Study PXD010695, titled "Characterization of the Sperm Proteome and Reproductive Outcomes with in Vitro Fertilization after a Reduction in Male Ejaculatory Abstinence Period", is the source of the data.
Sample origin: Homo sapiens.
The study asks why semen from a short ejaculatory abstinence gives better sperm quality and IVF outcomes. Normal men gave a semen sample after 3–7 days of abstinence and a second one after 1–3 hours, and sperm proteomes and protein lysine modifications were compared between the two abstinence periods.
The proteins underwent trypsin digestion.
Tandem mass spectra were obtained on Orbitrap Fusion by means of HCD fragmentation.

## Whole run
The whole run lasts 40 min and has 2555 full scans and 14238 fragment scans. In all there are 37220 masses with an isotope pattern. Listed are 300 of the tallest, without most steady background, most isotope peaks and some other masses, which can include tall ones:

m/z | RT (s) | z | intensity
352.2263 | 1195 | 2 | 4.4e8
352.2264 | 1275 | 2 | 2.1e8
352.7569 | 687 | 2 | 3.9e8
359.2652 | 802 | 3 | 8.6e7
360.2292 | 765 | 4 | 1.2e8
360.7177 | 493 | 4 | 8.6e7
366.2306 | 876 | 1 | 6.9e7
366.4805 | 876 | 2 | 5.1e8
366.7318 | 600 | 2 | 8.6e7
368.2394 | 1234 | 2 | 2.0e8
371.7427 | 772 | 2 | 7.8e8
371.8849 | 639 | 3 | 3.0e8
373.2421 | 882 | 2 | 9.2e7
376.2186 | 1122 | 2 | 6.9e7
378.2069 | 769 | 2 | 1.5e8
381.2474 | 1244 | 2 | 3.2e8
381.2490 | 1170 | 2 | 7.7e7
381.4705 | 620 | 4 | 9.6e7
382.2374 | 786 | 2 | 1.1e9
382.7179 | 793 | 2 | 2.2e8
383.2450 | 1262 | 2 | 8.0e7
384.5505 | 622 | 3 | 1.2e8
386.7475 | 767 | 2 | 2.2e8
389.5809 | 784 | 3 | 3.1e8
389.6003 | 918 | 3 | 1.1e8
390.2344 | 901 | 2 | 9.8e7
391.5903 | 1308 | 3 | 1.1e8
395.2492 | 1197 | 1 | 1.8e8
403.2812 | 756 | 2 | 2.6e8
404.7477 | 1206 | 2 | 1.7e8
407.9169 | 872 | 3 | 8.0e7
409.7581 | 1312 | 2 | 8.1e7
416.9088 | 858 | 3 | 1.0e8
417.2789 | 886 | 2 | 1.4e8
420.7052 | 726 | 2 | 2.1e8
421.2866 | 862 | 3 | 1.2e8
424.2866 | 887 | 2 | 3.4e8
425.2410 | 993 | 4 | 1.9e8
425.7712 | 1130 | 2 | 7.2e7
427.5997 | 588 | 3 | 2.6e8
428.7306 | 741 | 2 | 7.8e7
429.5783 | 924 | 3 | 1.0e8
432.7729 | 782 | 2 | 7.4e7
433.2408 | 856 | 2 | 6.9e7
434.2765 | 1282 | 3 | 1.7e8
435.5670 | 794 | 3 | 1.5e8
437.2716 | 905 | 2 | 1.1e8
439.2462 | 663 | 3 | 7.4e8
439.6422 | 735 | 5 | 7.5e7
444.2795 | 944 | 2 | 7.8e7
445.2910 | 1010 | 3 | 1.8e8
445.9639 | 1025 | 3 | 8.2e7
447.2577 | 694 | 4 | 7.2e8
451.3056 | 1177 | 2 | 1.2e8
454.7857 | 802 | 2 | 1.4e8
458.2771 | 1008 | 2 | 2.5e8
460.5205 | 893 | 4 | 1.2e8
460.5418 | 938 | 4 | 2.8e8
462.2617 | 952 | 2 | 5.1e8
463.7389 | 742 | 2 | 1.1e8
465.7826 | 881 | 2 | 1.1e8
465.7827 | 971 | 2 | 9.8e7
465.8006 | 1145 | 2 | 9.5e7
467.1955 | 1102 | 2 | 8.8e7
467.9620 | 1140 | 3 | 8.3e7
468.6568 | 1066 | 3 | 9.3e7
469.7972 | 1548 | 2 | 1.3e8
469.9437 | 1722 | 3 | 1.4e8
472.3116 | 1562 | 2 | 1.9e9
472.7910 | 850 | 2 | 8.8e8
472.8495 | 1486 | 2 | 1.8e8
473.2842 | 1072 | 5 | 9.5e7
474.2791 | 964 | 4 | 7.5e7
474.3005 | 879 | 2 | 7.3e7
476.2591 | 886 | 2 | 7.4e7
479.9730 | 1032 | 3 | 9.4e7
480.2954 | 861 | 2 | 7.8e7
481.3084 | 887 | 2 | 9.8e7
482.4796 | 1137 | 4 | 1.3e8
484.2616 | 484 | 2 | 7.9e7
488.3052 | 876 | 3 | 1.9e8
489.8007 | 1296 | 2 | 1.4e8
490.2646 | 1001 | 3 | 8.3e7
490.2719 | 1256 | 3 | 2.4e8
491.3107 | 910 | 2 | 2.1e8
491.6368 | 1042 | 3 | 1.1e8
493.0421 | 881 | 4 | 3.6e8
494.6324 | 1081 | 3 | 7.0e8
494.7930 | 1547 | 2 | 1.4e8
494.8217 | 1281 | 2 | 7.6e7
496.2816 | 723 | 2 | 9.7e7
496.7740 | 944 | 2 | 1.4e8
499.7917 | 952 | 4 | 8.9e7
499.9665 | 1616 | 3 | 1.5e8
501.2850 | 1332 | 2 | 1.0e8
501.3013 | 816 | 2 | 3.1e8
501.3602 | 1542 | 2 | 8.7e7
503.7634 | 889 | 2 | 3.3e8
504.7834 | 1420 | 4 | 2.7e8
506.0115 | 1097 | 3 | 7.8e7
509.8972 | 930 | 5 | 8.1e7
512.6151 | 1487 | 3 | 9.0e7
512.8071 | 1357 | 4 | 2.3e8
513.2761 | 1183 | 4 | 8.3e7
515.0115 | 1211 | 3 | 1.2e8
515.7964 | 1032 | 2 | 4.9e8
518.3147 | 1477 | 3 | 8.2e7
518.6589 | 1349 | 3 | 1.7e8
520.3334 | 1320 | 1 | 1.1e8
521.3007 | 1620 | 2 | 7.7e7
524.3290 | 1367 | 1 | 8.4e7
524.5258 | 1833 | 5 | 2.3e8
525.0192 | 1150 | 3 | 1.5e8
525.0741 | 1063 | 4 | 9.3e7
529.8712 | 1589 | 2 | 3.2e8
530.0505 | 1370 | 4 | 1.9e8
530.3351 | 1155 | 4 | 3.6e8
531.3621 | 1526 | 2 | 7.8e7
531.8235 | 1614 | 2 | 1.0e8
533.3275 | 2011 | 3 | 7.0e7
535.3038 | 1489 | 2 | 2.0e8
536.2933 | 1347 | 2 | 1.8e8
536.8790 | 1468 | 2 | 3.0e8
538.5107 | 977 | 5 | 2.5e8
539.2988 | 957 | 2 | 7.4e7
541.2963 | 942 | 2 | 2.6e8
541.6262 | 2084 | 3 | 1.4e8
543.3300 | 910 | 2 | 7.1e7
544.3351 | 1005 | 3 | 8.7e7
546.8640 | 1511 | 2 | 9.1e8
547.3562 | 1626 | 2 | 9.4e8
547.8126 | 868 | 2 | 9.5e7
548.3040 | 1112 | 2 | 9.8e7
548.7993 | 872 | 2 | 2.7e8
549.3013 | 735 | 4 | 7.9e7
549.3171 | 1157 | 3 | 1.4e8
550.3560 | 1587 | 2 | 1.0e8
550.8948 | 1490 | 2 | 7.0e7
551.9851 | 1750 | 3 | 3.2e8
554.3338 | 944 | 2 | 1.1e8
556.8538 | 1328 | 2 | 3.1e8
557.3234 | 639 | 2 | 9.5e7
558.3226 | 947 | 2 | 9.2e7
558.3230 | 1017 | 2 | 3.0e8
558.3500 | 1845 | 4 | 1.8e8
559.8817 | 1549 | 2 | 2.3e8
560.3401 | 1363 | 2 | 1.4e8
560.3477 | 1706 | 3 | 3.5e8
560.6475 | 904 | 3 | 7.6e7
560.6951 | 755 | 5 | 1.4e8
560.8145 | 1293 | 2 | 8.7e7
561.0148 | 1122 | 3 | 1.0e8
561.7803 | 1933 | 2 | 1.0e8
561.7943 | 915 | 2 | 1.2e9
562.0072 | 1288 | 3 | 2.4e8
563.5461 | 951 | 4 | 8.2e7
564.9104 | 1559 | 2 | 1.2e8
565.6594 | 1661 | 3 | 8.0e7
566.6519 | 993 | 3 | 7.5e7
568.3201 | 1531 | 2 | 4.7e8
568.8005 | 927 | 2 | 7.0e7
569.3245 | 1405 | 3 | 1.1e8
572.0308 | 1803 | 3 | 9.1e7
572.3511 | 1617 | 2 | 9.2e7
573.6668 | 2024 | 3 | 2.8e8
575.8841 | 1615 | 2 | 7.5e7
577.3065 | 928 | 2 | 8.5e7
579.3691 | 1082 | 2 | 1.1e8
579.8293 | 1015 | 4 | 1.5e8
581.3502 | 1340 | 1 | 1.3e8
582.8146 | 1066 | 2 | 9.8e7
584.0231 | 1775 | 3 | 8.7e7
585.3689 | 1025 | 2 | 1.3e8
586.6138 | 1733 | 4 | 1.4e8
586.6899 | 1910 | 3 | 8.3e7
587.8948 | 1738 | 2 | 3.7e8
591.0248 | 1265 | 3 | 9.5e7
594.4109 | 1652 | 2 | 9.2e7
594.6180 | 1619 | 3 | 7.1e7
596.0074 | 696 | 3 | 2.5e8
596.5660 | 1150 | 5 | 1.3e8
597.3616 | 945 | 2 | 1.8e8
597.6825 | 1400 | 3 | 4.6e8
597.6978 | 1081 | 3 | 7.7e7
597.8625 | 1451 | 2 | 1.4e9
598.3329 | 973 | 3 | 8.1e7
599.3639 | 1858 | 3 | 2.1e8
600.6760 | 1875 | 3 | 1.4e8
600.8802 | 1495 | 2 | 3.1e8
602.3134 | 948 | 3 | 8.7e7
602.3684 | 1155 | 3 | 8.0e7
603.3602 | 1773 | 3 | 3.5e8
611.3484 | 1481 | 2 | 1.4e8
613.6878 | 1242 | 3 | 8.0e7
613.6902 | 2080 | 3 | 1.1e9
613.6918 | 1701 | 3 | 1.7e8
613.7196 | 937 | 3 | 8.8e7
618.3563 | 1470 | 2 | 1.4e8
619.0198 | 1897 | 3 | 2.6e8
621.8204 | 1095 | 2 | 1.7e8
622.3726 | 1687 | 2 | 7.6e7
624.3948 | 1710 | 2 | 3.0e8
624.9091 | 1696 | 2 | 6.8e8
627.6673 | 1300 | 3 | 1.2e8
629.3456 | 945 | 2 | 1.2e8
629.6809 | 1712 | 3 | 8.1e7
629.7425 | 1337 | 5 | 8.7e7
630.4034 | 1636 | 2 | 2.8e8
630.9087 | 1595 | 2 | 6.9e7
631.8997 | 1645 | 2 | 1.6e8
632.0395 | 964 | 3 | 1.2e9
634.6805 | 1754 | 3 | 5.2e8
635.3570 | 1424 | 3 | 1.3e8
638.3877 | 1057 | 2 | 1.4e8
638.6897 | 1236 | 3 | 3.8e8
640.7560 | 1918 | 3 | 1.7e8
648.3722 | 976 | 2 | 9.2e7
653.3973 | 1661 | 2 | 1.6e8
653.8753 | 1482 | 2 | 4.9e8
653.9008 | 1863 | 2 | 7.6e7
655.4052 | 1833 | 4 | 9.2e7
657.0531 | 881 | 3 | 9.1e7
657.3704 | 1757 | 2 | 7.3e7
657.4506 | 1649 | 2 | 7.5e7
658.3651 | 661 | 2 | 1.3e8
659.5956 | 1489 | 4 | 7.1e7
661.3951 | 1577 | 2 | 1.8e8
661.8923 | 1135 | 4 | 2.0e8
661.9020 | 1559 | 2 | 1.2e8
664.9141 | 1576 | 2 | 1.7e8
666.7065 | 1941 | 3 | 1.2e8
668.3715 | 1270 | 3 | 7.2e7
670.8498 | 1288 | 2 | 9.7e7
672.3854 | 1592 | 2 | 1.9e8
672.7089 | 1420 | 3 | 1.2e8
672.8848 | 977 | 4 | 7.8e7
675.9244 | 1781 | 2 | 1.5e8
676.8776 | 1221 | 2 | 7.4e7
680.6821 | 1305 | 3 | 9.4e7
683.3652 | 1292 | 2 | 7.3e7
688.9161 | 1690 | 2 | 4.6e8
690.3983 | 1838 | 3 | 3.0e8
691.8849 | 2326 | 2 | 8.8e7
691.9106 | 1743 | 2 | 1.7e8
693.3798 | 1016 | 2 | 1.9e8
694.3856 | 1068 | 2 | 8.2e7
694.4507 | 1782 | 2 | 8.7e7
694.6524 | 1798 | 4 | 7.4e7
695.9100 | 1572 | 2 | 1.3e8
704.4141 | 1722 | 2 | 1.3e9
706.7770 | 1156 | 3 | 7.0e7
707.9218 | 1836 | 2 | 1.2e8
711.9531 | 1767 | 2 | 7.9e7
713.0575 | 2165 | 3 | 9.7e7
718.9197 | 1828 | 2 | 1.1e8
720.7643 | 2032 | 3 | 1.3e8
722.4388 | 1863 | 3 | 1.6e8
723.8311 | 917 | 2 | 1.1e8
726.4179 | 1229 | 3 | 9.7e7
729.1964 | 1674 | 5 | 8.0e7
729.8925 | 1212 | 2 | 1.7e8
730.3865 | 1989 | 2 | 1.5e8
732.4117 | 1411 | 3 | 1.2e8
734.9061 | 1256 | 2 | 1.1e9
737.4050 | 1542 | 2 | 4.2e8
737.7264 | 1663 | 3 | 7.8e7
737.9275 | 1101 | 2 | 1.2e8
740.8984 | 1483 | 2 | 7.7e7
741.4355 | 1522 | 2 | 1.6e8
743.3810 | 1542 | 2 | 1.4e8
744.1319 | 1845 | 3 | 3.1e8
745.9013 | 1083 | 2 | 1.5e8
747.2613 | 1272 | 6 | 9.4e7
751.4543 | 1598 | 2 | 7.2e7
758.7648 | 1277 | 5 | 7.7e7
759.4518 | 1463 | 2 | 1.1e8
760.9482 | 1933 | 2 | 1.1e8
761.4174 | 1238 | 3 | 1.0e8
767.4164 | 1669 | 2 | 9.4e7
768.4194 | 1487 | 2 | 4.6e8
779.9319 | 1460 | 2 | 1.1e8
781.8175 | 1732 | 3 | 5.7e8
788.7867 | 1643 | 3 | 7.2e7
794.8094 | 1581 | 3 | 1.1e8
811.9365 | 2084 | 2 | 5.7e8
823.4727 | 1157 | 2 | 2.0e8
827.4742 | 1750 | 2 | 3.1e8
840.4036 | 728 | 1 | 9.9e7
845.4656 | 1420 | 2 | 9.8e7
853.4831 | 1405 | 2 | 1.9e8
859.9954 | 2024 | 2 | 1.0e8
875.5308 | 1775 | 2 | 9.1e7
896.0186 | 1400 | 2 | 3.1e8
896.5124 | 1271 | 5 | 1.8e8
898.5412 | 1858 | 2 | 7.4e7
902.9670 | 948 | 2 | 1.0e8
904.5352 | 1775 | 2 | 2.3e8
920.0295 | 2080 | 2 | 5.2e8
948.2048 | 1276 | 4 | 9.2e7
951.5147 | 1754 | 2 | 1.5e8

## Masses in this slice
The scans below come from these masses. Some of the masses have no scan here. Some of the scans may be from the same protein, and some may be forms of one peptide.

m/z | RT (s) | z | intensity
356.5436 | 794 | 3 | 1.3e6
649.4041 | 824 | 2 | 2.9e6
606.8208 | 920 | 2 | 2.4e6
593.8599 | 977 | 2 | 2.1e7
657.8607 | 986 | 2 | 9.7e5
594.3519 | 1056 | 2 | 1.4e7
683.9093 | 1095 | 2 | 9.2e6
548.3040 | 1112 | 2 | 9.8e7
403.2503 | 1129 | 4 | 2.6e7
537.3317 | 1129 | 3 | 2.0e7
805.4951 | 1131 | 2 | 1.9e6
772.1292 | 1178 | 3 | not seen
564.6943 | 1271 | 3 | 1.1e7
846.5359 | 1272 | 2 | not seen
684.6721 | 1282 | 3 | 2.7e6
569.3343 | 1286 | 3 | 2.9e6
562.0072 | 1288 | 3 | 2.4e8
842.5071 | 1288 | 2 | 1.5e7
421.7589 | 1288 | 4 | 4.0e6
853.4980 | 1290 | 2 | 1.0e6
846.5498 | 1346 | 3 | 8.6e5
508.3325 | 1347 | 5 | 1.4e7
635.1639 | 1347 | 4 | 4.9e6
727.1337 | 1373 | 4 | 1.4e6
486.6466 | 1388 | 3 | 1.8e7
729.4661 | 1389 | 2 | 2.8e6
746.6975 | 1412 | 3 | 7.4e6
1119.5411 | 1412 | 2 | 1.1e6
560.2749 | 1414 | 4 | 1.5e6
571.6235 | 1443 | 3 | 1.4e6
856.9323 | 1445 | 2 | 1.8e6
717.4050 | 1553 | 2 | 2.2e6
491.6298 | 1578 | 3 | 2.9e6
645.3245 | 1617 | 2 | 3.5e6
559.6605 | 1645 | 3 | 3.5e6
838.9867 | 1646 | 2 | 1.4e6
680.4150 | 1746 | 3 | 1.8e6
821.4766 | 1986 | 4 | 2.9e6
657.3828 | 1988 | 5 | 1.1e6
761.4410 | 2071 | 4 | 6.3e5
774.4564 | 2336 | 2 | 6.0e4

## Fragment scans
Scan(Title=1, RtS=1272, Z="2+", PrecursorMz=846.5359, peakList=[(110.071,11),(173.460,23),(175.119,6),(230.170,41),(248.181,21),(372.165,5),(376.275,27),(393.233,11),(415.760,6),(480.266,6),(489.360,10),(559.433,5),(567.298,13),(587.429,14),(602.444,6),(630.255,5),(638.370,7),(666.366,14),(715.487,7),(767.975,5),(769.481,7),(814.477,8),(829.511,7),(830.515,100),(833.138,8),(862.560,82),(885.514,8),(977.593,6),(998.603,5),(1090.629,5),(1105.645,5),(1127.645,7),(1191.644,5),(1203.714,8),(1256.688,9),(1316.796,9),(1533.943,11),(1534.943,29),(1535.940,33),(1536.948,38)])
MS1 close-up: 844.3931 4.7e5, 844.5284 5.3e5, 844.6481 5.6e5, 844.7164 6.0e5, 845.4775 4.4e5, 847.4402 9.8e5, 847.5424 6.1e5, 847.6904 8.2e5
Peptide call: (+229.16)-K(+229.16)QDPYLLK(+229.16)
Match probability: 0.99
Peak labels: 230.170 -> intact tag, 376.275 -> y(1), 489.360 -> y(2), 559.433 -> a(1), 587.429 -> b(1), 602.444 -> y(3), 715.487 -> b(2), 830.515 -> b(3), 862.560 -> y(5), 977.593 -> y(6), 1090.629 -> b(5), 1105.645 -> y(7), 1203.714 -> b(6), 1316.796 -> b(7)

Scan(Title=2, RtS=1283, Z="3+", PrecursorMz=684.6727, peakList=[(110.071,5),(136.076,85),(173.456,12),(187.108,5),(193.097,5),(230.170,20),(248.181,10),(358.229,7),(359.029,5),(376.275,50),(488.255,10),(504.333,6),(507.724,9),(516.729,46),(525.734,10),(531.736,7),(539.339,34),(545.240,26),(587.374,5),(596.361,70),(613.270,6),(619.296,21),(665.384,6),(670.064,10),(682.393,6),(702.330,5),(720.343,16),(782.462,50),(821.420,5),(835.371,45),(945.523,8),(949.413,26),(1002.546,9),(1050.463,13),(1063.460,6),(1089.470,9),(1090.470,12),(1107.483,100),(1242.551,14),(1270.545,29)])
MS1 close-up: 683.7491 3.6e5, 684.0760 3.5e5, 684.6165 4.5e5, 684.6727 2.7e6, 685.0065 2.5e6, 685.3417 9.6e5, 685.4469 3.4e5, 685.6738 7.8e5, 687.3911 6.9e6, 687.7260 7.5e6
Peptide call: (+229.16)-EEMTDNTGYVSGYK(+229.16)
Match probability: 0.99
Peak labels: 136.076 -> immonium Y, 187.108 -> int. VS, 230.170 -> intact tag, 376.275 -> y(1), 488.255 -> b(2), 539.339 -> y(2), 596.361 -> y(3), 619.296 -> b(3), 665.384 -> y(4)-H2O, 702.330 -> b(4)-H2O, 720.343 -> b(4), 782.462 -> y(5), 835.371 -> b(5), 945.523 -> y(6), 949.413 -> b(6), 1002.546 -> y(7), 1050.463 -> b(7), 1089.470 -> b(8)-H2O, 1090.470 -> b(8)-H2O M+1, 1107.483 -> b(8), 1242.551 -> a(9), 1270.545 -> b(9)

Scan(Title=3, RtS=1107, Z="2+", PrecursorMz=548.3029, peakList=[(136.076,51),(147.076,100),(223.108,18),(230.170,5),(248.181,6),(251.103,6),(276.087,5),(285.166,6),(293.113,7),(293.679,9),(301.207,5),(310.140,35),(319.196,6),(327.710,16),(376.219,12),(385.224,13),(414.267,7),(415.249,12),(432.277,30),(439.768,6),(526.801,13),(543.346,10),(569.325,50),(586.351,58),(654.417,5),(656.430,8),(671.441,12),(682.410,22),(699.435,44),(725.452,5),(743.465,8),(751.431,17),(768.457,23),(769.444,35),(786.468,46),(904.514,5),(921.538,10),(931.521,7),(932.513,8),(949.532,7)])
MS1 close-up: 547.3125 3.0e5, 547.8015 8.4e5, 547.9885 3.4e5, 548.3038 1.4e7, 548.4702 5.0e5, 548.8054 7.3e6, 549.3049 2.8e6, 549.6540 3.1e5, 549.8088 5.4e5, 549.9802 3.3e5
Peptide call: unknown

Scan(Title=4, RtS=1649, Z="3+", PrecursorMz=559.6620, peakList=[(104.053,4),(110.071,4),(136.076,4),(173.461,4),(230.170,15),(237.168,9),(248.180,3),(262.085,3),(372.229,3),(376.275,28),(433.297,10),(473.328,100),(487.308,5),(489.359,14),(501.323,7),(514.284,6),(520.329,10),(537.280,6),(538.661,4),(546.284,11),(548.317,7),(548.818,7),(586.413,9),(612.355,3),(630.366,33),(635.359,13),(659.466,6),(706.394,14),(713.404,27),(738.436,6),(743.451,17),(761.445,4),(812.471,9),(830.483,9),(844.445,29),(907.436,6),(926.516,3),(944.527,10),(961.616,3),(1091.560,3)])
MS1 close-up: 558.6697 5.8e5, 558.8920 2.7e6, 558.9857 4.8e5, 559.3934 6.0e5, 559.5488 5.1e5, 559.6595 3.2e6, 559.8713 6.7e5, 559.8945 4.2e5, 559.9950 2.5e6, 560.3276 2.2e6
Peptide call: (+229.16)-DLTALSNM(+15.99)LPK(+229.16)
Match probability: 0.99
Peak labels: 104.053 -> immonium M, 230.170 -> intact tag, 237.168 -> y(2)(2+), 262.085 -> int. NM(+15.99), 376.275 -> y(1), 473.328 -> y(2), 586.413 -> y(3), 612.355 -> b(4)-H2O, 630.366 -> b(4), 743.451 -> b(5), 812.471 -> b(6)-H2O, 830.483 -> b(6), 926.516 -> b(7)-H2O, 944.527 -> b(7), 1091.560 -> b(8)

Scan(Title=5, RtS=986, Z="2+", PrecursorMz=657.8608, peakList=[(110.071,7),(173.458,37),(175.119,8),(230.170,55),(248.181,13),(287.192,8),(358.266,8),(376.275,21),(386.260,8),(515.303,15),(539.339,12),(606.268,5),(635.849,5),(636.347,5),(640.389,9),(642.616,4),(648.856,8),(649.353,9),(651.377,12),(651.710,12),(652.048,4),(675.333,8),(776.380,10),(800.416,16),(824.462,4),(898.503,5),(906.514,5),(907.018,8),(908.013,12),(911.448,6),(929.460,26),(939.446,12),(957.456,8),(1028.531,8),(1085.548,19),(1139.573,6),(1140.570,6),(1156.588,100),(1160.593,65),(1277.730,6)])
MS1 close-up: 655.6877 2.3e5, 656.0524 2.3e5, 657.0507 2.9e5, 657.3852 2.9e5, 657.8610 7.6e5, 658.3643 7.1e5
Peptide call: (+229.16)-GVEC(+57.02)TYK(+229.16)
Match probability: 0.99
Peak labels: 230.170 -> intact tag, 287.192 -> b(1), 358.266 -> a(2), 376.275 -> y(1), 386.260 -> b(2), 515.303 -> b(3), 539.339 -> y(2), 640.389 -> y(3), 648.856 -> precursor-H2O(2+), 649.353 -> precursor-NH3(2+), 675.333 -> b(4), 776.380 -> b(5), 800.416 -> y(4), 911.448 -> y(5)-H2O, 929.460 -> y(5), 939.446 -> b(6), 1028.531 -> y(6)

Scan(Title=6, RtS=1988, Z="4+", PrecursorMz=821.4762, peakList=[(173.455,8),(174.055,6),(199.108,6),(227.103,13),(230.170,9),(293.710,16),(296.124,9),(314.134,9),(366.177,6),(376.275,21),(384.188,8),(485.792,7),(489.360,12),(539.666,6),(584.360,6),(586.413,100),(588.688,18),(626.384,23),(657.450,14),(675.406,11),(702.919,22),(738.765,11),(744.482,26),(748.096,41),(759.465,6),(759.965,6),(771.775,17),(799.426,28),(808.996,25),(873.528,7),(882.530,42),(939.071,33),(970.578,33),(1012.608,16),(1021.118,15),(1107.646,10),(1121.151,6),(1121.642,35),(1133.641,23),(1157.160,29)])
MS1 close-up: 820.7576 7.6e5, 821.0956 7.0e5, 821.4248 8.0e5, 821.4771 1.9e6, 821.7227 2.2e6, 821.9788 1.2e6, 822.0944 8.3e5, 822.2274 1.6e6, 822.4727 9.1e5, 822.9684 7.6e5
Peptide call: (+229.16)-ESK(+229.16)K(+229.16)EDLVFIFW(+31.99)APESAPLK(+229.16)
Match probability: 0.90
Peak labels: 199.108 -> int. PE-CO, 227.103 -> int. PE, 230.170 -> intact tag, 293.710 -> y(3)(2+), 296.124 -> int. PES-H2O, 314.134 -> int. PES, 376.275 -> y(1), 485.792 -> y(7)(2+), 489.360 -> y(2), 539.666 -> b(8)(3+), 586.413 -> y(3), 588.688 -> b(9)(3+), 626.384 -> b(10)(3+), 657.450 -> y(4), 675.406 -> b(11)(3+), 702.919 -> b(6)(2+), 744.482 -> y(5), 748.096 -> b(12)(3+), 759.465 -> b(7)(2+), 759.965 -> b(7)(2+) M+1, 771.775 -> b(13)(3+), 808.996 -> b(8)(2+), 873.528 -> y(6), 882.530 -> b(9)(2+), 939.071 -> b(10)(2+), 970.578 -> y(7), 1012.608 -> b(11)(2+), 1121.642 -> b(12)(2+), 1157.160 -> b(13)(2+)

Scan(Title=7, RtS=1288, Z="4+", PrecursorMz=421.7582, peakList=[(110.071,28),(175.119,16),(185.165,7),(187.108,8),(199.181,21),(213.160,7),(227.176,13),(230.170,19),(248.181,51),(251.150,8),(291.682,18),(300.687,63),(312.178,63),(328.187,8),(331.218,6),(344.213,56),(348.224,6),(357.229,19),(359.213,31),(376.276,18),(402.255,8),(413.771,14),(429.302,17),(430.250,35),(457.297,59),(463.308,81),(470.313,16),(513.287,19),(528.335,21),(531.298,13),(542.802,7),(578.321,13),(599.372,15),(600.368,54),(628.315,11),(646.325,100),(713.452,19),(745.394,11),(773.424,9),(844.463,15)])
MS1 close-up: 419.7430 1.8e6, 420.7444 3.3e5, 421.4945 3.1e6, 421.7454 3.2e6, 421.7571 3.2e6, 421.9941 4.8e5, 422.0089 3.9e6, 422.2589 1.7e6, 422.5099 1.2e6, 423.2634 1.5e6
Peptide call: (+229.16)-EATDVIIIHSK(+229.16)
Match probability: 0.99
Peak labels: 110.071 -> immonium H, 185.165 -> int. VI-CO, 199.181 -> int. II-CO, 213.160 -> int. VI, 227.176 -> int. II, 230.170 -> intact tag, 251.150 -> int. IH, 291.682 -> y(3)-H2O(2+), 300.687 -> y(3)(2+), 328.187 -> int. DVI, 331.218 -> a(1), 348.224 -> y(4)-H2O(2+), 357.229 -> y(4)(2+), 359.213 -> b(1), 376.276 -> y(1), 402.255 -> a(2), 413.771 -> y(5)(2+), 430.250 -> b(2), 463.308 -> y(2), 470.313 -> y(6)(2+), 513.287 -> b(3)-H2O, 531.298 -> b(3), 600.368 -> y(3), 628.315 -> b(4)-H2O, 646.325 -> b(4), 713.452 -> y(4), 745.394 -> b(5)

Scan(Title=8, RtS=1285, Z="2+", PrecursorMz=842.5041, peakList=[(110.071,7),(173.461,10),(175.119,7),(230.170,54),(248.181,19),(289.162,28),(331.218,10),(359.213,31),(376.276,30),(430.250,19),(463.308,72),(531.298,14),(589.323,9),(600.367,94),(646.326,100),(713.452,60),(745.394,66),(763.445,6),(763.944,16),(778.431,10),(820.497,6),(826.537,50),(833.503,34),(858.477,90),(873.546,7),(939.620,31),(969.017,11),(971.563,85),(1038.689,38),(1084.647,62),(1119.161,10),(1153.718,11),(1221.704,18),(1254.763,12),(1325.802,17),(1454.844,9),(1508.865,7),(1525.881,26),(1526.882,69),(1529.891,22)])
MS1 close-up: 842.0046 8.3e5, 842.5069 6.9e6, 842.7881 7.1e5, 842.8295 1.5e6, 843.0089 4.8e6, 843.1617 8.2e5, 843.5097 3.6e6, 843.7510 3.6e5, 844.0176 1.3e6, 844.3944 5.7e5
The same neutral mass as scan 7, at another charge and at about the same time. The peaks in common include scan 7's b(2), b(3), b(4), b(5), y(1), y(2), y(3) and y(4).
Peptide call: (+229.16)-EATDVIIIHSK(+229.16)
Match probability: 0.99
Peak labels: 110.071 -> immonium H, 230.170 -> intact tag, 331.218 -> a(1), 359.213 -> b(1), 376.276 -> y(1), 430.250 -> b(2), 463.308 -> y(2), 531.298 -> b(3), 600.367 -> y(3), 646.326 -> b(4), 713.452 -> y(4), 745.394 -> b(5), 826.537 -> y(5), 833.503 -> precursor-H2O(2+), 858.477 -> b(6), 939.620 -> y(6), 971.563 -> b(7), 1038.689 -> y(7), 1084.647 -> b(8), 1153.718 -> y(8), 1221.704 -> b(9), 1254.763 -> y(9), 1325.802 -> y(10)

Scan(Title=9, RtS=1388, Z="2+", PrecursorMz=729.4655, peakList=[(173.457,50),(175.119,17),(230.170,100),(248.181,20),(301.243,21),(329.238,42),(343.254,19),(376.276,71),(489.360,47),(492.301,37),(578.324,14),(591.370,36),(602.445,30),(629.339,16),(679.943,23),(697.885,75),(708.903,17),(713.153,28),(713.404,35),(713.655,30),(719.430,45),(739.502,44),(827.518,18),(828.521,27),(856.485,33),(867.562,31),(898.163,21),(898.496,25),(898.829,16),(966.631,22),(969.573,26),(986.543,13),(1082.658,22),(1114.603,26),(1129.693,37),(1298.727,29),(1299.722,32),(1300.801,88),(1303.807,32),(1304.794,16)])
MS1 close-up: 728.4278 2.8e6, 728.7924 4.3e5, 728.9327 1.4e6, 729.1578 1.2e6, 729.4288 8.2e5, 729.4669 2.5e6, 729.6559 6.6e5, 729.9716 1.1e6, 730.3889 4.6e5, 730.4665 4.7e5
Peptide call: (+229.16)-VYVQHLLK(+229.16)
Match probability: 0.99
Peak labels: 230.170 -> intact tag, 301.243 -> a(1), 329.238 -> b(1), 376.276 -> y(1), 489.360 -> y(2), 492.301 -> b(2), 591.370 -> b(3), 602.445 -> y(3), 719.430 -> b(4), 739.502 -> y(4), 856.485 -> b(5), 867.562 -> y(5), 966.631 -> y(6), 969.573 -> b(6), 1082.658 -> b(7), 1129.693 -> y(7)

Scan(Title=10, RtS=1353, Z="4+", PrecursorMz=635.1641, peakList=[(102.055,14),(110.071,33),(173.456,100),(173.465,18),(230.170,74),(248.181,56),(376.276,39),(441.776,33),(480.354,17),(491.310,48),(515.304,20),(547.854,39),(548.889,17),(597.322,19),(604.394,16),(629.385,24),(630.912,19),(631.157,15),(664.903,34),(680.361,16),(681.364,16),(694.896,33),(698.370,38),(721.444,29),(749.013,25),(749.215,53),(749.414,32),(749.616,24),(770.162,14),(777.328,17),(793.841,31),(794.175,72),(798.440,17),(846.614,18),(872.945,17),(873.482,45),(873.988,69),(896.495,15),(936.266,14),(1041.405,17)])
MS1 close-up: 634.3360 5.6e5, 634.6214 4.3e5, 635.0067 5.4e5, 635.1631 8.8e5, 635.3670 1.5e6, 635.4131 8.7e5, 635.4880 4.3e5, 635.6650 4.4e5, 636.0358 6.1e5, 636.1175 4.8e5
Peptide call: (+229.16)-LK(+229.16)GSGNLEAIHIIK(+229.16)K(+229.16)
Match probability: 0.90
Peak labels: 102.055 -> immonium E, 110.071 -> immonium H, 230.170 -> intact tag, 376.276 -> y(1), 480.354 -> y(4)(2+), 548.889 -> y(5)(2+), 629.385 -> b(8)(2+), 630.912 -> precursor-NH3(4+), 631.157 -> precursor-NH3(4+) M+1, 664.903 -> b(9)(2+), 721.444 -> b(10)(2+), 846.614 -> y(3)

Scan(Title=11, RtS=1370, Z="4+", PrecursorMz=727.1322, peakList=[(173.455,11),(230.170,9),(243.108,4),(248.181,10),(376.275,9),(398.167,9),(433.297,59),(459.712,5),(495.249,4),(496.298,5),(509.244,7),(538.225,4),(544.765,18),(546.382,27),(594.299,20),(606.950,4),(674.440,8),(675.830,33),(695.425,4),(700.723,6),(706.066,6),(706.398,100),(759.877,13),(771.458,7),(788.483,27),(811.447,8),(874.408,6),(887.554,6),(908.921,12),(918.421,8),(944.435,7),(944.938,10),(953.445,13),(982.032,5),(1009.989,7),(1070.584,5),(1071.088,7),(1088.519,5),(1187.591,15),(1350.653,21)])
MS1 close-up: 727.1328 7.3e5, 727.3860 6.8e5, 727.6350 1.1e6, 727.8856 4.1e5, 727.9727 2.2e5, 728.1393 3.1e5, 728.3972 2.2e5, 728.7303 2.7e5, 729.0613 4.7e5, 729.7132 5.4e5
Peptide call: (+229.16)-YESGDHVAVYPANDSALVNQLGK(+229.16)
Match probability: 0.99
Peak labels: 230.170 -> intact tag, 243.108 -> int. NQ, 376.275 -> y(1), 398.167 -> int. PAND, 433.297 -> y(2), 459.712 -> b(6)(2+), 509.244 -> b(7)(2+), 544.765 -> b(8)(2+), 546.382 -> y(3), 594.299 -> b(9)(2+), 674.440 -> y(4), 675.830 -> b(10)(2+), 759.877 -> b(12)(2+), 771.458 -> y(5)-NH3, 788.483 -> y(5), 874.408 -> b(14)(2+), 887.554 -> y(6), 908.921 -> b(15)-H2O(2+), 918.421 -> b(6), 944.435 -> b(16)-H2O(2+), 944.938 -> b(16)-NH3(2+), 953.445 -> b(16)(2+), 1009.989 -> b(17)(2+), 1088.519 -> b(8), 1187.591 -> b(9), 1350.653 -> b(10)

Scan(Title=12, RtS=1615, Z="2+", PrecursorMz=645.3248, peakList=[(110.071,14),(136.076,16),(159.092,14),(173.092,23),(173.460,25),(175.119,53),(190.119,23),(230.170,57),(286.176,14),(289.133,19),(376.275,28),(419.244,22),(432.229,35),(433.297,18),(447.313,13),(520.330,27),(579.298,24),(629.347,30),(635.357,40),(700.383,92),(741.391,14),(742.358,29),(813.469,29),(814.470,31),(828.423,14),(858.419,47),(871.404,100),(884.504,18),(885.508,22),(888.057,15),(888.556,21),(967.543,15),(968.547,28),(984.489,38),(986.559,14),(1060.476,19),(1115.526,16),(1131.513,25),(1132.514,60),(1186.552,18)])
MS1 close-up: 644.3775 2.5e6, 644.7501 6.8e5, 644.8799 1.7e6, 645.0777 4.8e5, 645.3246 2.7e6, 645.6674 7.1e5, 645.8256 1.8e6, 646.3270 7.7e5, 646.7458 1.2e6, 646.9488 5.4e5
Peptide call: (+229.16)-SDFYEIMR
Match probability: 0.99
Peak labels: 136.076 -> immonium Y, 175.119 -> y(1), 230.170 -> intact tag, 289.133 -> y(2)-NH3, 419.244 -> y(3), 432.229 -> b(2), 579.298 -> b(3), 742.358 -> b(4), 858.419 -> y(6), 871.404 -> b(5), 984.489 -> b(6), 1115.526 -> b(7)

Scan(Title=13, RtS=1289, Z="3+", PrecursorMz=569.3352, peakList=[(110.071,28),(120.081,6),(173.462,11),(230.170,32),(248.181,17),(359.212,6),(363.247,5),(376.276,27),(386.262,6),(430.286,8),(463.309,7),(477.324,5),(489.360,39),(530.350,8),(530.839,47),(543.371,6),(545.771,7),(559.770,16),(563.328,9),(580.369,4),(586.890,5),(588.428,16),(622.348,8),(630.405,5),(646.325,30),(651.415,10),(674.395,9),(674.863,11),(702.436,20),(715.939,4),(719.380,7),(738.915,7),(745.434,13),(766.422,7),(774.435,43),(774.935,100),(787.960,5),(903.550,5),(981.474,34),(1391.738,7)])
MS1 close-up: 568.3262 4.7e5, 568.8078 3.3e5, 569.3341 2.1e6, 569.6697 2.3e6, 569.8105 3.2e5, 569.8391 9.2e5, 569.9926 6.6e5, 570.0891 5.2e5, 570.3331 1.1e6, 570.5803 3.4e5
Peptide call: not identified

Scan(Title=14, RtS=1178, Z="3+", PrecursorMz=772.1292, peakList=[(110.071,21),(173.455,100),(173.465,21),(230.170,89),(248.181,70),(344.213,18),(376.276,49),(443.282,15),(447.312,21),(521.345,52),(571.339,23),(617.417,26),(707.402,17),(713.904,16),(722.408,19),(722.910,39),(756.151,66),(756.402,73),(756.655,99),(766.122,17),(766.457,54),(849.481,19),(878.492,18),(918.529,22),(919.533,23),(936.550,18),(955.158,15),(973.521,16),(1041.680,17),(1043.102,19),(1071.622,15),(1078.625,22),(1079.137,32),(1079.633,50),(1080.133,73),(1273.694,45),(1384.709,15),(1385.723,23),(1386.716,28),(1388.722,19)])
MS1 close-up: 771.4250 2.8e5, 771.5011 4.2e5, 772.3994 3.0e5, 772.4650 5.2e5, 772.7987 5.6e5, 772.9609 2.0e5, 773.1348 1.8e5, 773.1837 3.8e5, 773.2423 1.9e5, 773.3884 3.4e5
Peptide call: (+229.16)-NVQLK(+229.16)PGGTSQEGIAK(+229.16)
Match probability: 0.90
Peak labels: 230.170 -> intact tag, 344.213 -> b(1), 376.276 -> y(1), 443.282 -> b(2), 447.312 -> y(2), 521.345 -> b(5)(2+), 571.339 -> b(3), 617.417 -> y(4), 766.122 -> precursor-H2O(3+), 766.457 -> precursor-NH3(3+), 849.481 -> b(12)(2+), 936.550 -> y(14)(2+), 1041.680 -> b(5), 1273.694 -> y(11)

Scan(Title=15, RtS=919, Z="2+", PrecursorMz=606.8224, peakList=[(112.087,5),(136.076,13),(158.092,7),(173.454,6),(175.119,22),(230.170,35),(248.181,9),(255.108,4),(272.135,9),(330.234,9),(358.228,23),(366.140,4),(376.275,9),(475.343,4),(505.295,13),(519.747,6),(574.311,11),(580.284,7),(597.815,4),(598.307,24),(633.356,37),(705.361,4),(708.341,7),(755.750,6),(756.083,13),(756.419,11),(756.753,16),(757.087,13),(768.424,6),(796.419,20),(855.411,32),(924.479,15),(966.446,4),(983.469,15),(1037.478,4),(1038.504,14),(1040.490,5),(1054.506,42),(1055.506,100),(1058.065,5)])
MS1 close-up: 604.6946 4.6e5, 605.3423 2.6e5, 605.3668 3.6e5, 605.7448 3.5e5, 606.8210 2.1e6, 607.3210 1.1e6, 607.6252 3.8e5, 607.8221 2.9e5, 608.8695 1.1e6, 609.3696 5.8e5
Peptide call: (+229.16)-QFQYQNR
Match probability: 0.99
Peak labels: 112.087 -> immonium R-NH3, 136.076 -> immonium Y, 158.092 -> y(1)-NH3, 175.119 -> y(1), 230.170 -> intact tag, 272.135 -> y(2)-NH3, 330.234 -> a(1), 358.228 -> b(1), 505.295 -> b(2), 580.284 -> y(4), 597.815 -> precursor-H2O(2+), 598.307 -> precursor-NH3(2+), 633.356 -> b(3), 708.341 -> y(5), 768.424 -> a(4), 796.419 -> b(4), 855.411 -> y(6), 924.479 -> b(5)

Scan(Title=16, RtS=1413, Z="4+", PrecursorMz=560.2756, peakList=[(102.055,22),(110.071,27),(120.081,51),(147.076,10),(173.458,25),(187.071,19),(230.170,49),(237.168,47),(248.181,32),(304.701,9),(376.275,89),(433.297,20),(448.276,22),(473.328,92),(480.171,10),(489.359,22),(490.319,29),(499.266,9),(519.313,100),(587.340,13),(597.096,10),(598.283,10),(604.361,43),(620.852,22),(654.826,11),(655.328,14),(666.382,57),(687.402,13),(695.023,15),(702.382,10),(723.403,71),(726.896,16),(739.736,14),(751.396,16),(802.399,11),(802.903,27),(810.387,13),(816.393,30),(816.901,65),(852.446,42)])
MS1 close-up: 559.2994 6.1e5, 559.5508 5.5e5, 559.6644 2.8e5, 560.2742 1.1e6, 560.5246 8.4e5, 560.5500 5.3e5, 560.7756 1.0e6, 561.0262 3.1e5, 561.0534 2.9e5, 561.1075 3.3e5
Peptide call: (+229.16)-FAAFGESSSSGTEM(+15.99)NNK(+229.16)
Match probability: 0.99
Peak labels: 102.055 -> immonium E, 120.081 -> immonium F, 187.071 -> int. GE, 230.170 -> intact tag, 376.275 -> y(1), 448.276 -> b(2), 490.319 -> y(2), 519.313 -> b(3), 587.340 -> y(3)-NH3, 604.361 -> y(3), 666.382 -> b(4), 687.402 -> y(4)-CH4SO, 723.403 -> b(5), 751.396 -> y(4), 852.446 -> b(6)

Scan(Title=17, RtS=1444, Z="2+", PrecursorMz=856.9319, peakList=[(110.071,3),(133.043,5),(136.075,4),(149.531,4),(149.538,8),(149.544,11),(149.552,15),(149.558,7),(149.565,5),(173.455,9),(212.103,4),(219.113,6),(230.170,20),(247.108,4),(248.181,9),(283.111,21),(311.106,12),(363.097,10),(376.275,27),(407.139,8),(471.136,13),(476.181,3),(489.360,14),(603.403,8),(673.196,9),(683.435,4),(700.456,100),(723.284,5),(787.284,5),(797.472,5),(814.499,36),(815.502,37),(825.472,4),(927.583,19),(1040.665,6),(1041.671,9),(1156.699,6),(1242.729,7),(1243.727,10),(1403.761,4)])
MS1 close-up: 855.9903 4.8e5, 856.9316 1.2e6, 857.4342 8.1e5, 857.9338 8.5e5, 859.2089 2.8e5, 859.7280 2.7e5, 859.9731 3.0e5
Peptide call: M(+15.99)YC(+57.02)SDLLNPNLK(+229.16)
Match probability: 0.99
Peak labels: 133.043 -> immonium C(cam), 136.075 -> immonium Y, 212.103 -> int. NP, 230.170 -> intact tag, 247.108 -> b(2)-CH4SO, 283.111 -> a(2), 311.106 -> b(2), 363.097 -> int. C(+57.02)SD, 376.275 -> y(1), 407.139 -> b(3)-CH4SO, 471.136 -> b(3), 476.181 -> int. C(+57.02)SDL, 489.360 -> y(2), 603.403 -> y(3), 673.196 -> b(5), 683.435 -> y(4)-NH3, 700.456 -> y(4), 797.472 -> y(5)-NH3, 814.499 -> y(5), 815.502 -> y(5) M+1, 927.583 -> y(6), 1040.665 -> y(7), 1242.729 -> y(9)

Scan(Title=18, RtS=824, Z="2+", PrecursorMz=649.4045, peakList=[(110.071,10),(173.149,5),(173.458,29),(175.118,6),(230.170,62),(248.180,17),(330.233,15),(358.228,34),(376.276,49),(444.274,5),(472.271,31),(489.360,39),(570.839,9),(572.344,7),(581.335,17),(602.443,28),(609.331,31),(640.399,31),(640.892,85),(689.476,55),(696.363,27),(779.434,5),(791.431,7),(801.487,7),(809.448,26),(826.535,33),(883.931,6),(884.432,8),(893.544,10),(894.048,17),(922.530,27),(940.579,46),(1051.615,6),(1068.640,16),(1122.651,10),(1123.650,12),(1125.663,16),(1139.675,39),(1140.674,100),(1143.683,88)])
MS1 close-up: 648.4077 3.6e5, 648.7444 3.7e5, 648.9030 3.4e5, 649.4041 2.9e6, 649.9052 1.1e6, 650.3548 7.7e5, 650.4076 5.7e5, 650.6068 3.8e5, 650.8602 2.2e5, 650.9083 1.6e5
Peptide call: (+229.16)-QNHSILK(+229.16)
Match probability: 0.99
Peak labels: 110.071 -> immonium H, 230.170 -> intact tag, 330.233 -> a(1), 358.228 -> b(1), 376.276 -> y(1), 444.274 -> a(2), 472.271 -> b(2), 489.360 -> y(2), 581.335 -> a(3), 602.443 -> y(3), 609.331 -> b(3), 640.399 -> precursor-H2O(2+), 640.892 -> precursor-NH3(2+), 689.476 -> y(4), 696.363 -> b(4), 791.431 -> b(5)-H2O, 809.448 -> b(5), 826.535 -> y(5), 922.530 -> b(6), 940.579 -> y(6)

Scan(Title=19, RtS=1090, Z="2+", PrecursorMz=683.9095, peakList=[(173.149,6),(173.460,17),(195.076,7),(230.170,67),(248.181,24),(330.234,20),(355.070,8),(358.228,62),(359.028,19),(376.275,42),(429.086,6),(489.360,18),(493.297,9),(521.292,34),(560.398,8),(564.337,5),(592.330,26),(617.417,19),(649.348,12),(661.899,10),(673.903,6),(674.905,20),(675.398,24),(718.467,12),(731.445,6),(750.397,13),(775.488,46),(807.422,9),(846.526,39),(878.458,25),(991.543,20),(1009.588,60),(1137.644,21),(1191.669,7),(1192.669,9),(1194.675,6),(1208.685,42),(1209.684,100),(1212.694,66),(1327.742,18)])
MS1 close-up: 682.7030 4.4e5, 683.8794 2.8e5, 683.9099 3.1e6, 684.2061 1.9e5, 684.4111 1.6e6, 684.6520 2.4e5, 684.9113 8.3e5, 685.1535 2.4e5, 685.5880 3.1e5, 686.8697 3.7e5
Peptide call: (+229.16)-QYAGTGALK(+229.16)
Match probability: 0.99
Peak labels: 230.170 -> intact tag, 330.234 -> a(1), 358.228 -> b(1), 376.275 -> y(1), 489.360 -> y(2), 493.297 -> a(2), 521.292 -> b(2), 560.398 -> y(3), 564.337 -> a(3), 592.330 -> b(3), 617.417 -> y(4), 649.348 -> b(4), 674.905 -> precursor-H2O(2+), 675.398 -> precursor-NH3(2+), 718.467 -> y(5), 750.397 -> b(5), 775.488 -> y(6), 807.422 -> b(6), 846.526 -> y(7), 878.458 -> b(7), 991.543 -> b(8), 1009.588 -> y(8)

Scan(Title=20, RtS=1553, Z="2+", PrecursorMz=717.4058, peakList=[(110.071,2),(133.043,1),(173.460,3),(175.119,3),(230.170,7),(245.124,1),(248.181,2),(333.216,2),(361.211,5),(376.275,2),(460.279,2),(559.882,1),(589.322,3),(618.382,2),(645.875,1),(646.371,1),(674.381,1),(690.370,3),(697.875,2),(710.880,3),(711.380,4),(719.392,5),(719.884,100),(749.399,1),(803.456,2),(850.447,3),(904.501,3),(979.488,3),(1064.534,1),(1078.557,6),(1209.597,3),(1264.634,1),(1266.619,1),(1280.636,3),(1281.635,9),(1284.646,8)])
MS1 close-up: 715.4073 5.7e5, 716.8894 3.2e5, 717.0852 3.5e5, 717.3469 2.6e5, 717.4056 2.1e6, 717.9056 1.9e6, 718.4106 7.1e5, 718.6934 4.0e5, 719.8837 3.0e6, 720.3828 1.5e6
Peptide call: no peptide assigned

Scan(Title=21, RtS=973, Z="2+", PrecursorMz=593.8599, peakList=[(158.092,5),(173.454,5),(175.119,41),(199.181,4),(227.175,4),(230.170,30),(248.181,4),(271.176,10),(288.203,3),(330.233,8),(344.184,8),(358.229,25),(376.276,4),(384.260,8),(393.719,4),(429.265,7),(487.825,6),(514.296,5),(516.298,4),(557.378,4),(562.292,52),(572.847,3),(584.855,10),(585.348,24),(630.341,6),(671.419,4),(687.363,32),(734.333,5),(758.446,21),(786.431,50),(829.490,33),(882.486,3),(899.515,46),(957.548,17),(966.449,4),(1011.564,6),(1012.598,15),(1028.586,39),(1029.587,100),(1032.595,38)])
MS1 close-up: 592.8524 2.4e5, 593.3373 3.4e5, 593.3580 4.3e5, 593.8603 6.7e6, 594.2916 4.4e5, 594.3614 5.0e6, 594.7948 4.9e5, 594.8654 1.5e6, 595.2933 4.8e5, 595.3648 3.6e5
Peptide call: (+229.16)-QASNGVLIR
Match probability: 0.99
Peak labels: 158.092 -> y(1)-NH3, 175.119 -> y(1), 199.181 -> int. LI-CO, 227.175 -> int. LI, 230.170 -> intact tag, 271.176 -> y(2)-NH3, 288.203 -> y(2), 330.233 -> a(1), 358.229 -> b(1), 384.260 -> y(3)-NH3, 429.265 -> b(2), 516.298 -> b(3), 557.378 -> y(5), 584.855 -> precursor-H2O(2+), 585.348 -> precursor-NH3(2+), 630.341 -> b(4), 671.419 -> y(6), 687.363 -> b(5), 758.446 -> y(7), 786.431 -> b(6), 829.490 -> y(8), 882.486 -> b(7)-NH3, 899.515 -> b(7), 1012.598 -> b(8)

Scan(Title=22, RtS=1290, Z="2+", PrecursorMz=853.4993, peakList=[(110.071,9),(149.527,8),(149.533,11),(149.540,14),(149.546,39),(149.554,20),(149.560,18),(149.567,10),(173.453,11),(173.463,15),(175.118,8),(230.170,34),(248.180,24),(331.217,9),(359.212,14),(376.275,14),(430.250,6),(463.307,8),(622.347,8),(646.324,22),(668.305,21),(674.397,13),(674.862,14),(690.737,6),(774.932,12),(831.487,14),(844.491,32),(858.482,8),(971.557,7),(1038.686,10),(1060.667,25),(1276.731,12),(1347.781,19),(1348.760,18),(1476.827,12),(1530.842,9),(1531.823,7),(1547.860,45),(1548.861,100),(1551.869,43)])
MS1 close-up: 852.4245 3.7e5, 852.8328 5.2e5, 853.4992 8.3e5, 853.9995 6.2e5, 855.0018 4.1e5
Peptide call: unknown

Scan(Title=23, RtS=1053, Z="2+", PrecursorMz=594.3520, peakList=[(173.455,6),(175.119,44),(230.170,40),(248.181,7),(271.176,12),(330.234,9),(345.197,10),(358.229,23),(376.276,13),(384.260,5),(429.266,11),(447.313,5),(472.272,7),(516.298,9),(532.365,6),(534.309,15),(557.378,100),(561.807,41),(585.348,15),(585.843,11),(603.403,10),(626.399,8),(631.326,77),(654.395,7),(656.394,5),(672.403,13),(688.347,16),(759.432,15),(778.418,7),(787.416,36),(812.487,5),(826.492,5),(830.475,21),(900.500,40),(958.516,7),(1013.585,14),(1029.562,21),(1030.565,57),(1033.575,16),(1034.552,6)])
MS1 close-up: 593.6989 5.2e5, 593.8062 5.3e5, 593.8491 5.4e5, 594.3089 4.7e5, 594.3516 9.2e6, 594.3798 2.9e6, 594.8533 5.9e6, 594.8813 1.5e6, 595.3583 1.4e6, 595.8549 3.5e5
Relative to scan 21, this peptide measures about 0.98 Da heavier. The peaks in common include scan 21's b(1), b(2), b(3), y(1) and y(5). Shifted by that mass: that scan's b(4) to 631.326, b(5) to 688.347, b(6) to 787.416, b(7) to 900.500, b(8) to 1013.585.
Peptide call: (+229.16)-QASN(+0.98)GVLIR
Match probability: 0.99
Peak labels: 175.119 -> y(1), 230.170 -> intact tag, 271.176 -> y(2)-NH3, 330.234 -> a(1), 358.229 -> b(1), 384.260 -> y(3)-NH3, 429.266 -> b(2), 516.298 -> b(3), 557.378 -> y(5), 585.348 -> precursor-H2O(2+), 585.843 -> precursor-NH3(2+), 631.326 -> b(4), 672.403 -> y(6), 688.347 -> b(5), 759.432 -> y(7), 787.416 -> b(6), 830.475 -> y(8), 900.500 -> b(7), 1013.585 -> b(8)

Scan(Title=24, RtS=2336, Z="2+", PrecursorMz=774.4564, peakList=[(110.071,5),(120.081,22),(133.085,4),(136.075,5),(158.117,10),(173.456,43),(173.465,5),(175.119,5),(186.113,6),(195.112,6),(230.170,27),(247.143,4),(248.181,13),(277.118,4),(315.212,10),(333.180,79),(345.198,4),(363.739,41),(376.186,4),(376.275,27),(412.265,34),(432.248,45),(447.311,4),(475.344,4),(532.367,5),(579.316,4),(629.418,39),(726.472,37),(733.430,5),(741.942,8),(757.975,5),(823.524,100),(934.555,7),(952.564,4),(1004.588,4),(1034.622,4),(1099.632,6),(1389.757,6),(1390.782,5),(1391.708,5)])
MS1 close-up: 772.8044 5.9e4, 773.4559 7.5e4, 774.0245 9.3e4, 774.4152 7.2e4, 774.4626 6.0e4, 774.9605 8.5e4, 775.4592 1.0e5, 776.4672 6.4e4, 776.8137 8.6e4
Peptide call: no reliable match

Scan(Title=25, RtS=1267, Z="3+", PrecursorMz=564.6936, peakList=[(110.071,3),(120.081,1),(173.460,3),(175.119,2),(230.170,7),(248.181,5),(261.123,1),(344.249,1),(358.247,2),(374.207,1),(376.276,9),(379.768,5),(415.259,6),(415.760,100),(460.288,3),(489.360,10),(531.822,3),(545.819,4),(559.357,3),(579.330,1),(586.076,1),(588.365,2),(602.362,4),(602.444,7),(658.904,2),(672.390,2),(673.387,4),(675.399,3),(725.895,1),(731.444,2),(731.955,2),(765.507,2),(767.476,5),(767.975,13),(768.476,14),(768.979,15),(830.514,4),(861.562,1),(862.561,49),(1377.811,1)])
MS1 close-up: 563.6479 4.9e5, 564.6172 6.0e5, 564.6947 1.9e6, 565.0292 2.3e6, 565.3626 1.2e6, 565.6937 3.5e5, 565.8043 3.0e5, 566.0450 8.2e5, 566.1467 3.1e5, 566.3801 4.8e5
Same neutral mass as scan 1, at another charge and at about the same time. Shared peaks include scan 1's b(3), y(1), y(2), y(3) and y(5).
Peptide call: (+229.16)-K(+229.16)QDPYLLK(+229.16)
Match probability: 0.99
Peak labels: 230.170 -> intact tag, 261.123 -> int. PY, 358.247 -> b(2)(2+), 374.207 -> int. PYL, 376.276 -> y(1), 415.760 -> b(3)(2+), 489.360 -> y(2), 545.819 -> b(5)(2+), 602.362 -> b(6)(2+), 602.444 -> y(3), 658.904 -> b(7)(2+), 765.507 -> y(4), 830.514 -> b(3), 862.561 -> y(5)

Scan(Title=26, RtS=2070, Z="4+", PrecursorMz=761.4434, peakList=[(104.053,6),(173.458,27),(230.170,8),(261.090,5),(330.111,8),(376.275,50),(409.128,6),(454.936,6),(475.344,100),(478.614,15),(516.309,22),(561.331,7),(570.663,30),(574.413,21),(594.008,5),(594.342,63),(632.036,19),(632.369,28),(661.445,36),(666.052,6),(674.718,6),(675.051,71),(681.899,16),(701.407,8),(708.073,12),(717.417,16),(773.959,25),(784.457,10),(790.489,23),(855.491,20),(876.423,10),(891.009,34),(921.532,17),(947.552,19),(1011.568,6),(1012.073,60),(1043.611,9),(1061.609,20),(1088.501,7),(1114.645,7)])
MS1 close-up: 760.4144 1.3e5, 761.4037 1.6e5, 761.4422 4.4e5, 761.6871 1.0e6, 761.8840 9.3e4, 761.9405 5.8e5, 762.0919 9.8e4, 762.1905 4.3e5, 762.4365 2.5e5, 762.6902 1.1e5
Peptide call: (+229.16)-VNDK(+229.16)NPHVALYALEVMESVVK(+229.16)
Match probability: 0.90
Peak labels: 104.053 -> immonium M, 230.170 -> intact tag, 261.090 -> int. ME, 376.275 -> y(1), 454.936 -> b(8)(3+), 475.344 -> y(2), 478.614 -> b(9)(3+), 516.309 -> b(10)(3+), 570.663 -> b(11)(3+), 574.413 -> y(3), 594.342 -> b(12)(3+), 632.036 -> b(13)(3+), 632.369 -> b(7)(2+), 661.445 -> y(4), 675.051 -> b(14)(3+), 681.899 -> b(8)(2+), 708.073 -> b(15)(3+), 717.417 -> b(9)(2+), 773.959 -> b(10)(2+), 790.489 -> y(5), 855.491 -> b(11)(2+), 891.009 -> b(12)(2+), 921.532 -> y(6), 947.552 -> b(13)(2+), 1012.073 -> b(14)(2+), 1061.609 -> b(15)(2+)

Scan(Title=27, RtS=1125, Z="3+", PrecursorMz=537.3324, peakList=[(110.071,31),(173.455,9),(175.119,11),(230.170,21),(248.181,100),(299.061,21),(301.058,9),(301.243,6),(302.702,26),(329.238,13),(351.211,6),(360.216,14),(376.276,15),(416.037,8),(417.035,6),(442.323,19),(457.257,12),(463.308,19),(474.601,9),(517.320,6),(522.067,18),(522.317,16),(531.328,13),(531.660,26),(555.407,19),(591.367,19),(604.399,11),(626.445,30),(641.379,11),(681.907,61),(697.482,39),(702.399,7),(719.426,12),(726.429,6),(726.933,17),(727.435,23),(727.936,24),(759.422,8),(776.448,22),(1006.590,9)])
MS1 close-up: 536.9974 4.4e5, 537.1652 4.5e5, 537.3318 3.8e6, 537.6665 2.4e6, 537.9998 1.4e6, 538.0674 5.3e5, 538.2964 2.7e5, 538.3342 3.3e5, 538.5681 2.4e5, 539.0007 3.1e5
Peptide call: (+229.16)-IQLIHDEK(+229.16)R
Match probability: 0.90
Peak labels: 110.071 -> immonium H, 175.119 -> y(1), 230.170 -> intact tag, 457.257 -> y(5)(2+), 531.328 -> precursor-H2O(3+), 531.660 -> precursor-NH3(3+), 697.482 -> b(4), 759.422 -> y(4)-NH3, 776.448 -> y(4)

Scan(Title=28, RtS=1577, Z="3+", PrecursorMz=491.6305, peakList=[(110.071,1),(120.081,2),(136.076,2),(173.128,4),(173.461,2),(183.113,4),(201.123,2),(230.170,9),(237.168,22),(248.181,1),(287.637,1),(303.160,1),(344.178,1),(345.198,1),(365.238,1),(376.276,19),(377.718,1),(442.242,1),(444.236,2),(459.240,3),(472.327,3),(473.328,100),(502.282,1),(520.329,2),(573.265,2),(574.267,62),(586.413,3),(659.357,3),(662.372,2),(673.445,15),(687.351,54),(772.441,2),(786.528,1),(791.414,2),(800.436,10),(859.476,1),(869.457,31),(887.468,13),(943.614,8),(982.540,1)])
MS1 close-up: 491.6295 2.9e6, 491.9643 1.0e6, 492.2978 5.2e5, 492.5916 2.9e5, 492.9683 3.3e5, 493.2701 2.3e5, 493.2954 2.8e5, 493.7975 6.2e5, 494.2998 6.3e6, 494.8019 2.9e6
Peptide call: (+229.16)-DNDLISLPK(+229.16)
Match probability: 0.99
Peak labels: 173.128 -> int. IS-CO, 183.113 -> int. IS-H2O, 201.123 -> int. IS, 230.170 -> intact tag, 237.168 -> y(2)(2+), 345.198 -> b(1), 376.276 -> y(1), 459.240 -> b(2), 473.328 -> y(2), 574.267 -> b(3), 586.413 -> y(3), 659.357 -> a(4), 673.445 -> y(4), 687.351 -> b(4), 772.441 -> a(5), 786.528 -> y(5), 800.436 -> b(5), 859.476 -> a(6), 869.457 -> b(6)-H2O, 887.468 -> b(6), 982.540 -> b(7)-H2O

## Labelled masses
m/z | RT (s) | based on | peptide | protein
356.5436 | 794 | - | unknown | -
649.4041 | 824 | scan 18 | (+229.16)-QNHSILK(+229.16) | BAG5
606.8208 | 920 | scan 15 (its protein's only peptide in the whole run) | (+229.16)-QFQYQNR | PTGS2 (rests on one peptide)
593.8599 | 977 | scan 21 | (+229.16)-QASNGVLIR | ANPEP
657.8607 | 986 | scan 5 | (+229.16)-GVEC(+57.02)TYK(+229.16) | MUC5AC
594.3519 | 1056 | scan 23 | (+229.16)-QASN(+0.98)GVLIR | ANPEP
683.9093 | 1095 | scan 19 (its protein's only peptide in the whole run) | (+229.16)-QYAGTGALK(+229.16) | SACM1L (rests on one peptide)
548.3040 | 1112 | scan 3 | unknown | -
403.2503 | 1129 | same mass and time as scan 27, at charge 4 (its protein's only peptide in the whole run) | (+229.16)-IQLIHDEK(+229.16)R | AHNAK2 (rests on one peptide)
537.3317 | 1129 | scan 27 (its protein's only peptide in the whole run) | (+229.16)-IQLIHDEK(+229.16)R | AHNAK2 (rests on one peptide)
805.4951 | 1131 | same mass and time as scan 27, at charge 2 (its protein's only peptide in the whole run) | (+229.16)-IQLIHDEK(+229.16)R | AHNAK2 (rests on one peptide)
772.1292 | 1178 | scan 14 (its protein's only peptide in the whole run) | (+229.16)-NVQLK(+229.16)PGGTSQEGIAK(+229.16) | SAMD15 (rests on one peptide)
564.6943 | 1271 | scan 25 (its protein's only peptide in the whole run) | (+229.16)-K(+229.16)QDPYLLK(+229.16) | TBL2 (rests on one peptide)
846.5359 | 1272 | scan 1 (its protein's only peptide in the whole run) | (+229.16)-K(+229.16)QDPYLLK(+229.16) | TBL2 (rests on one peptide)
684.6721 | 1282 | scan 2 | (+229.16)-EEMTDNTGYVSGYK(+229.16) | TPPP2
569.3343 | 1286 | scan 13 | unknown | -
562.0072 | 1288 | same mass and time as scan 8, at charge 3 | (+229.16)-EATDVIIIHSK(+229.16) | ANPEP
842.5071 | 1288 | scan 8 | (+229.16)-EATDVIIIHSK(+229.16) | ANPEP
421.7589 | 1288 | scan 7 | (+229.16)-EATDVIIIHSK(+229.16) | ANPEP
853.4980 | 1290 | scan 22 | unknown | -
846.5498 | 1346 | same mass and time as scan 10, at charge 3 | (+229.16)-LK(+229.16)GSGNLEAIHIIK(+229.16)K(+229.16) | CCT2
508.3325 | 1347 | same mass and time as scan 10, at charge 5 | (+229.16)-LK(+229.16)GSGNLEAIHIIK(+229.16)K(+229.16) | CCT2
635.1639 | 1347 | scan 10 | (+229.16)-LK(+229.16)GSGNLEAIHIIK(+229.16)K(+229.16) | CCT2
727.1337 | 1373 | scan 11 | (+229.16)-YESGDHVAVYPANDSALVNQLGK(+229.16) | POR
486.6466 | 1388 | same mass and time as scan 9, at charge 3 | (+229.16)-VYVQHLLK(+229.16) | POR
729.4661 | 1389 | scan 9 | (+229.16)-VYVQHLLK(+229.16) | POR
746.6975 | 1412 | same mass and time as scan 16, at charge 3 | (+229.16)-FAAFGESSSSGTEM(+15.99)NNK(+229.16) | TPPP2
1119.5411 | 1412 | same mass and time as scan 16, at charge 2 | (+229.16)-FAAFGESSSSGTEM(+15.99)NNK(+229.16) | TPPP2
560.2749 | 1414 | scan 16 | (+229.16)-FAAFGESSSSGTEM(+15.99)NNK(+229.16) | TPPP2
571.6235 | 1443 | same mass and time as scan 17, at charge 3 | M(+15.99)YC(+57.02)SDLLNPNLK(+229.16) | SPACA3
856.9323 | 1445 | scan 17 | M(+15.99)YC(+57.02)SDLLNPNLK(+229.16) | SPACA3
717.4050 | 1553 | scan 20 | unknown | -
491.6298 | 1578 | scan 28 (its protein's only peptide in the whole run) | (+229.16)-DNDLISLPK(+229.16) | RSU1 (rests on one peptide)
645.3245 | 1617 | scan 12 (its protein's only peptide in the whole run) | (+229.16)-SDFYEIMR | PNPLA6 (rests on one peptide)
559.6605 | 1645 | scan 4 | (+229.16)-DLTALSNM(+15.99)LPK(+229.16) | ANPEP
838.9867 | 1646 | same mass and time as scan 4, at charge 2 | (+229.16)-DLTALSNM(+15.99)LPK(+229.16) | ANPEP
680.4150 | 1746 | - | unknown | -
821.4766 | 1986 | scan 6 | (+229.16)-ESK(+229.16)K(+229.16)EDLVFIFW(+31.99)APESAPLK(+229.16) | CFL1 (or a close relative)
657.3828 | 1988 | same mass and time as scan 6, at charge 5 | (+229.16)-ESK(+229.16)K(+229.16)EDLVFIFW(+31.99)APESAPLK(+229.16) | CFL1 (or a close relative)
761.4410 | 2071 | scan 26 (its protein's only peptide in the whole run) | (+229.16)-VNDK(+229.16)NPHVALYALEVMESVVK(+229.16) | HGS (rests on one peptide)
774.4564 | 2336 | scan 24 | unknown | -

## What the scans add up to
- Scans 2 and 16: 2 peptides of Tubulin polymerization-promoting protein family member 2 (TPPP2, P59282). These scans cover residues 12-28 and 147-160 of its 170 residues.
- Scans 4, 7, 8, 21 and 23: 3 peptides of Aminopeptidase N (ANPEP, P15144). These scans cover residues 115-125, 242-252 and 293-301 of its 967 residues.
- Scans 9 and 11: 2 peptides of NADPH--cytochrome P450 reductase (POR, P16435). These scans cover residues 314-336 and 603-610 of its 677 residues.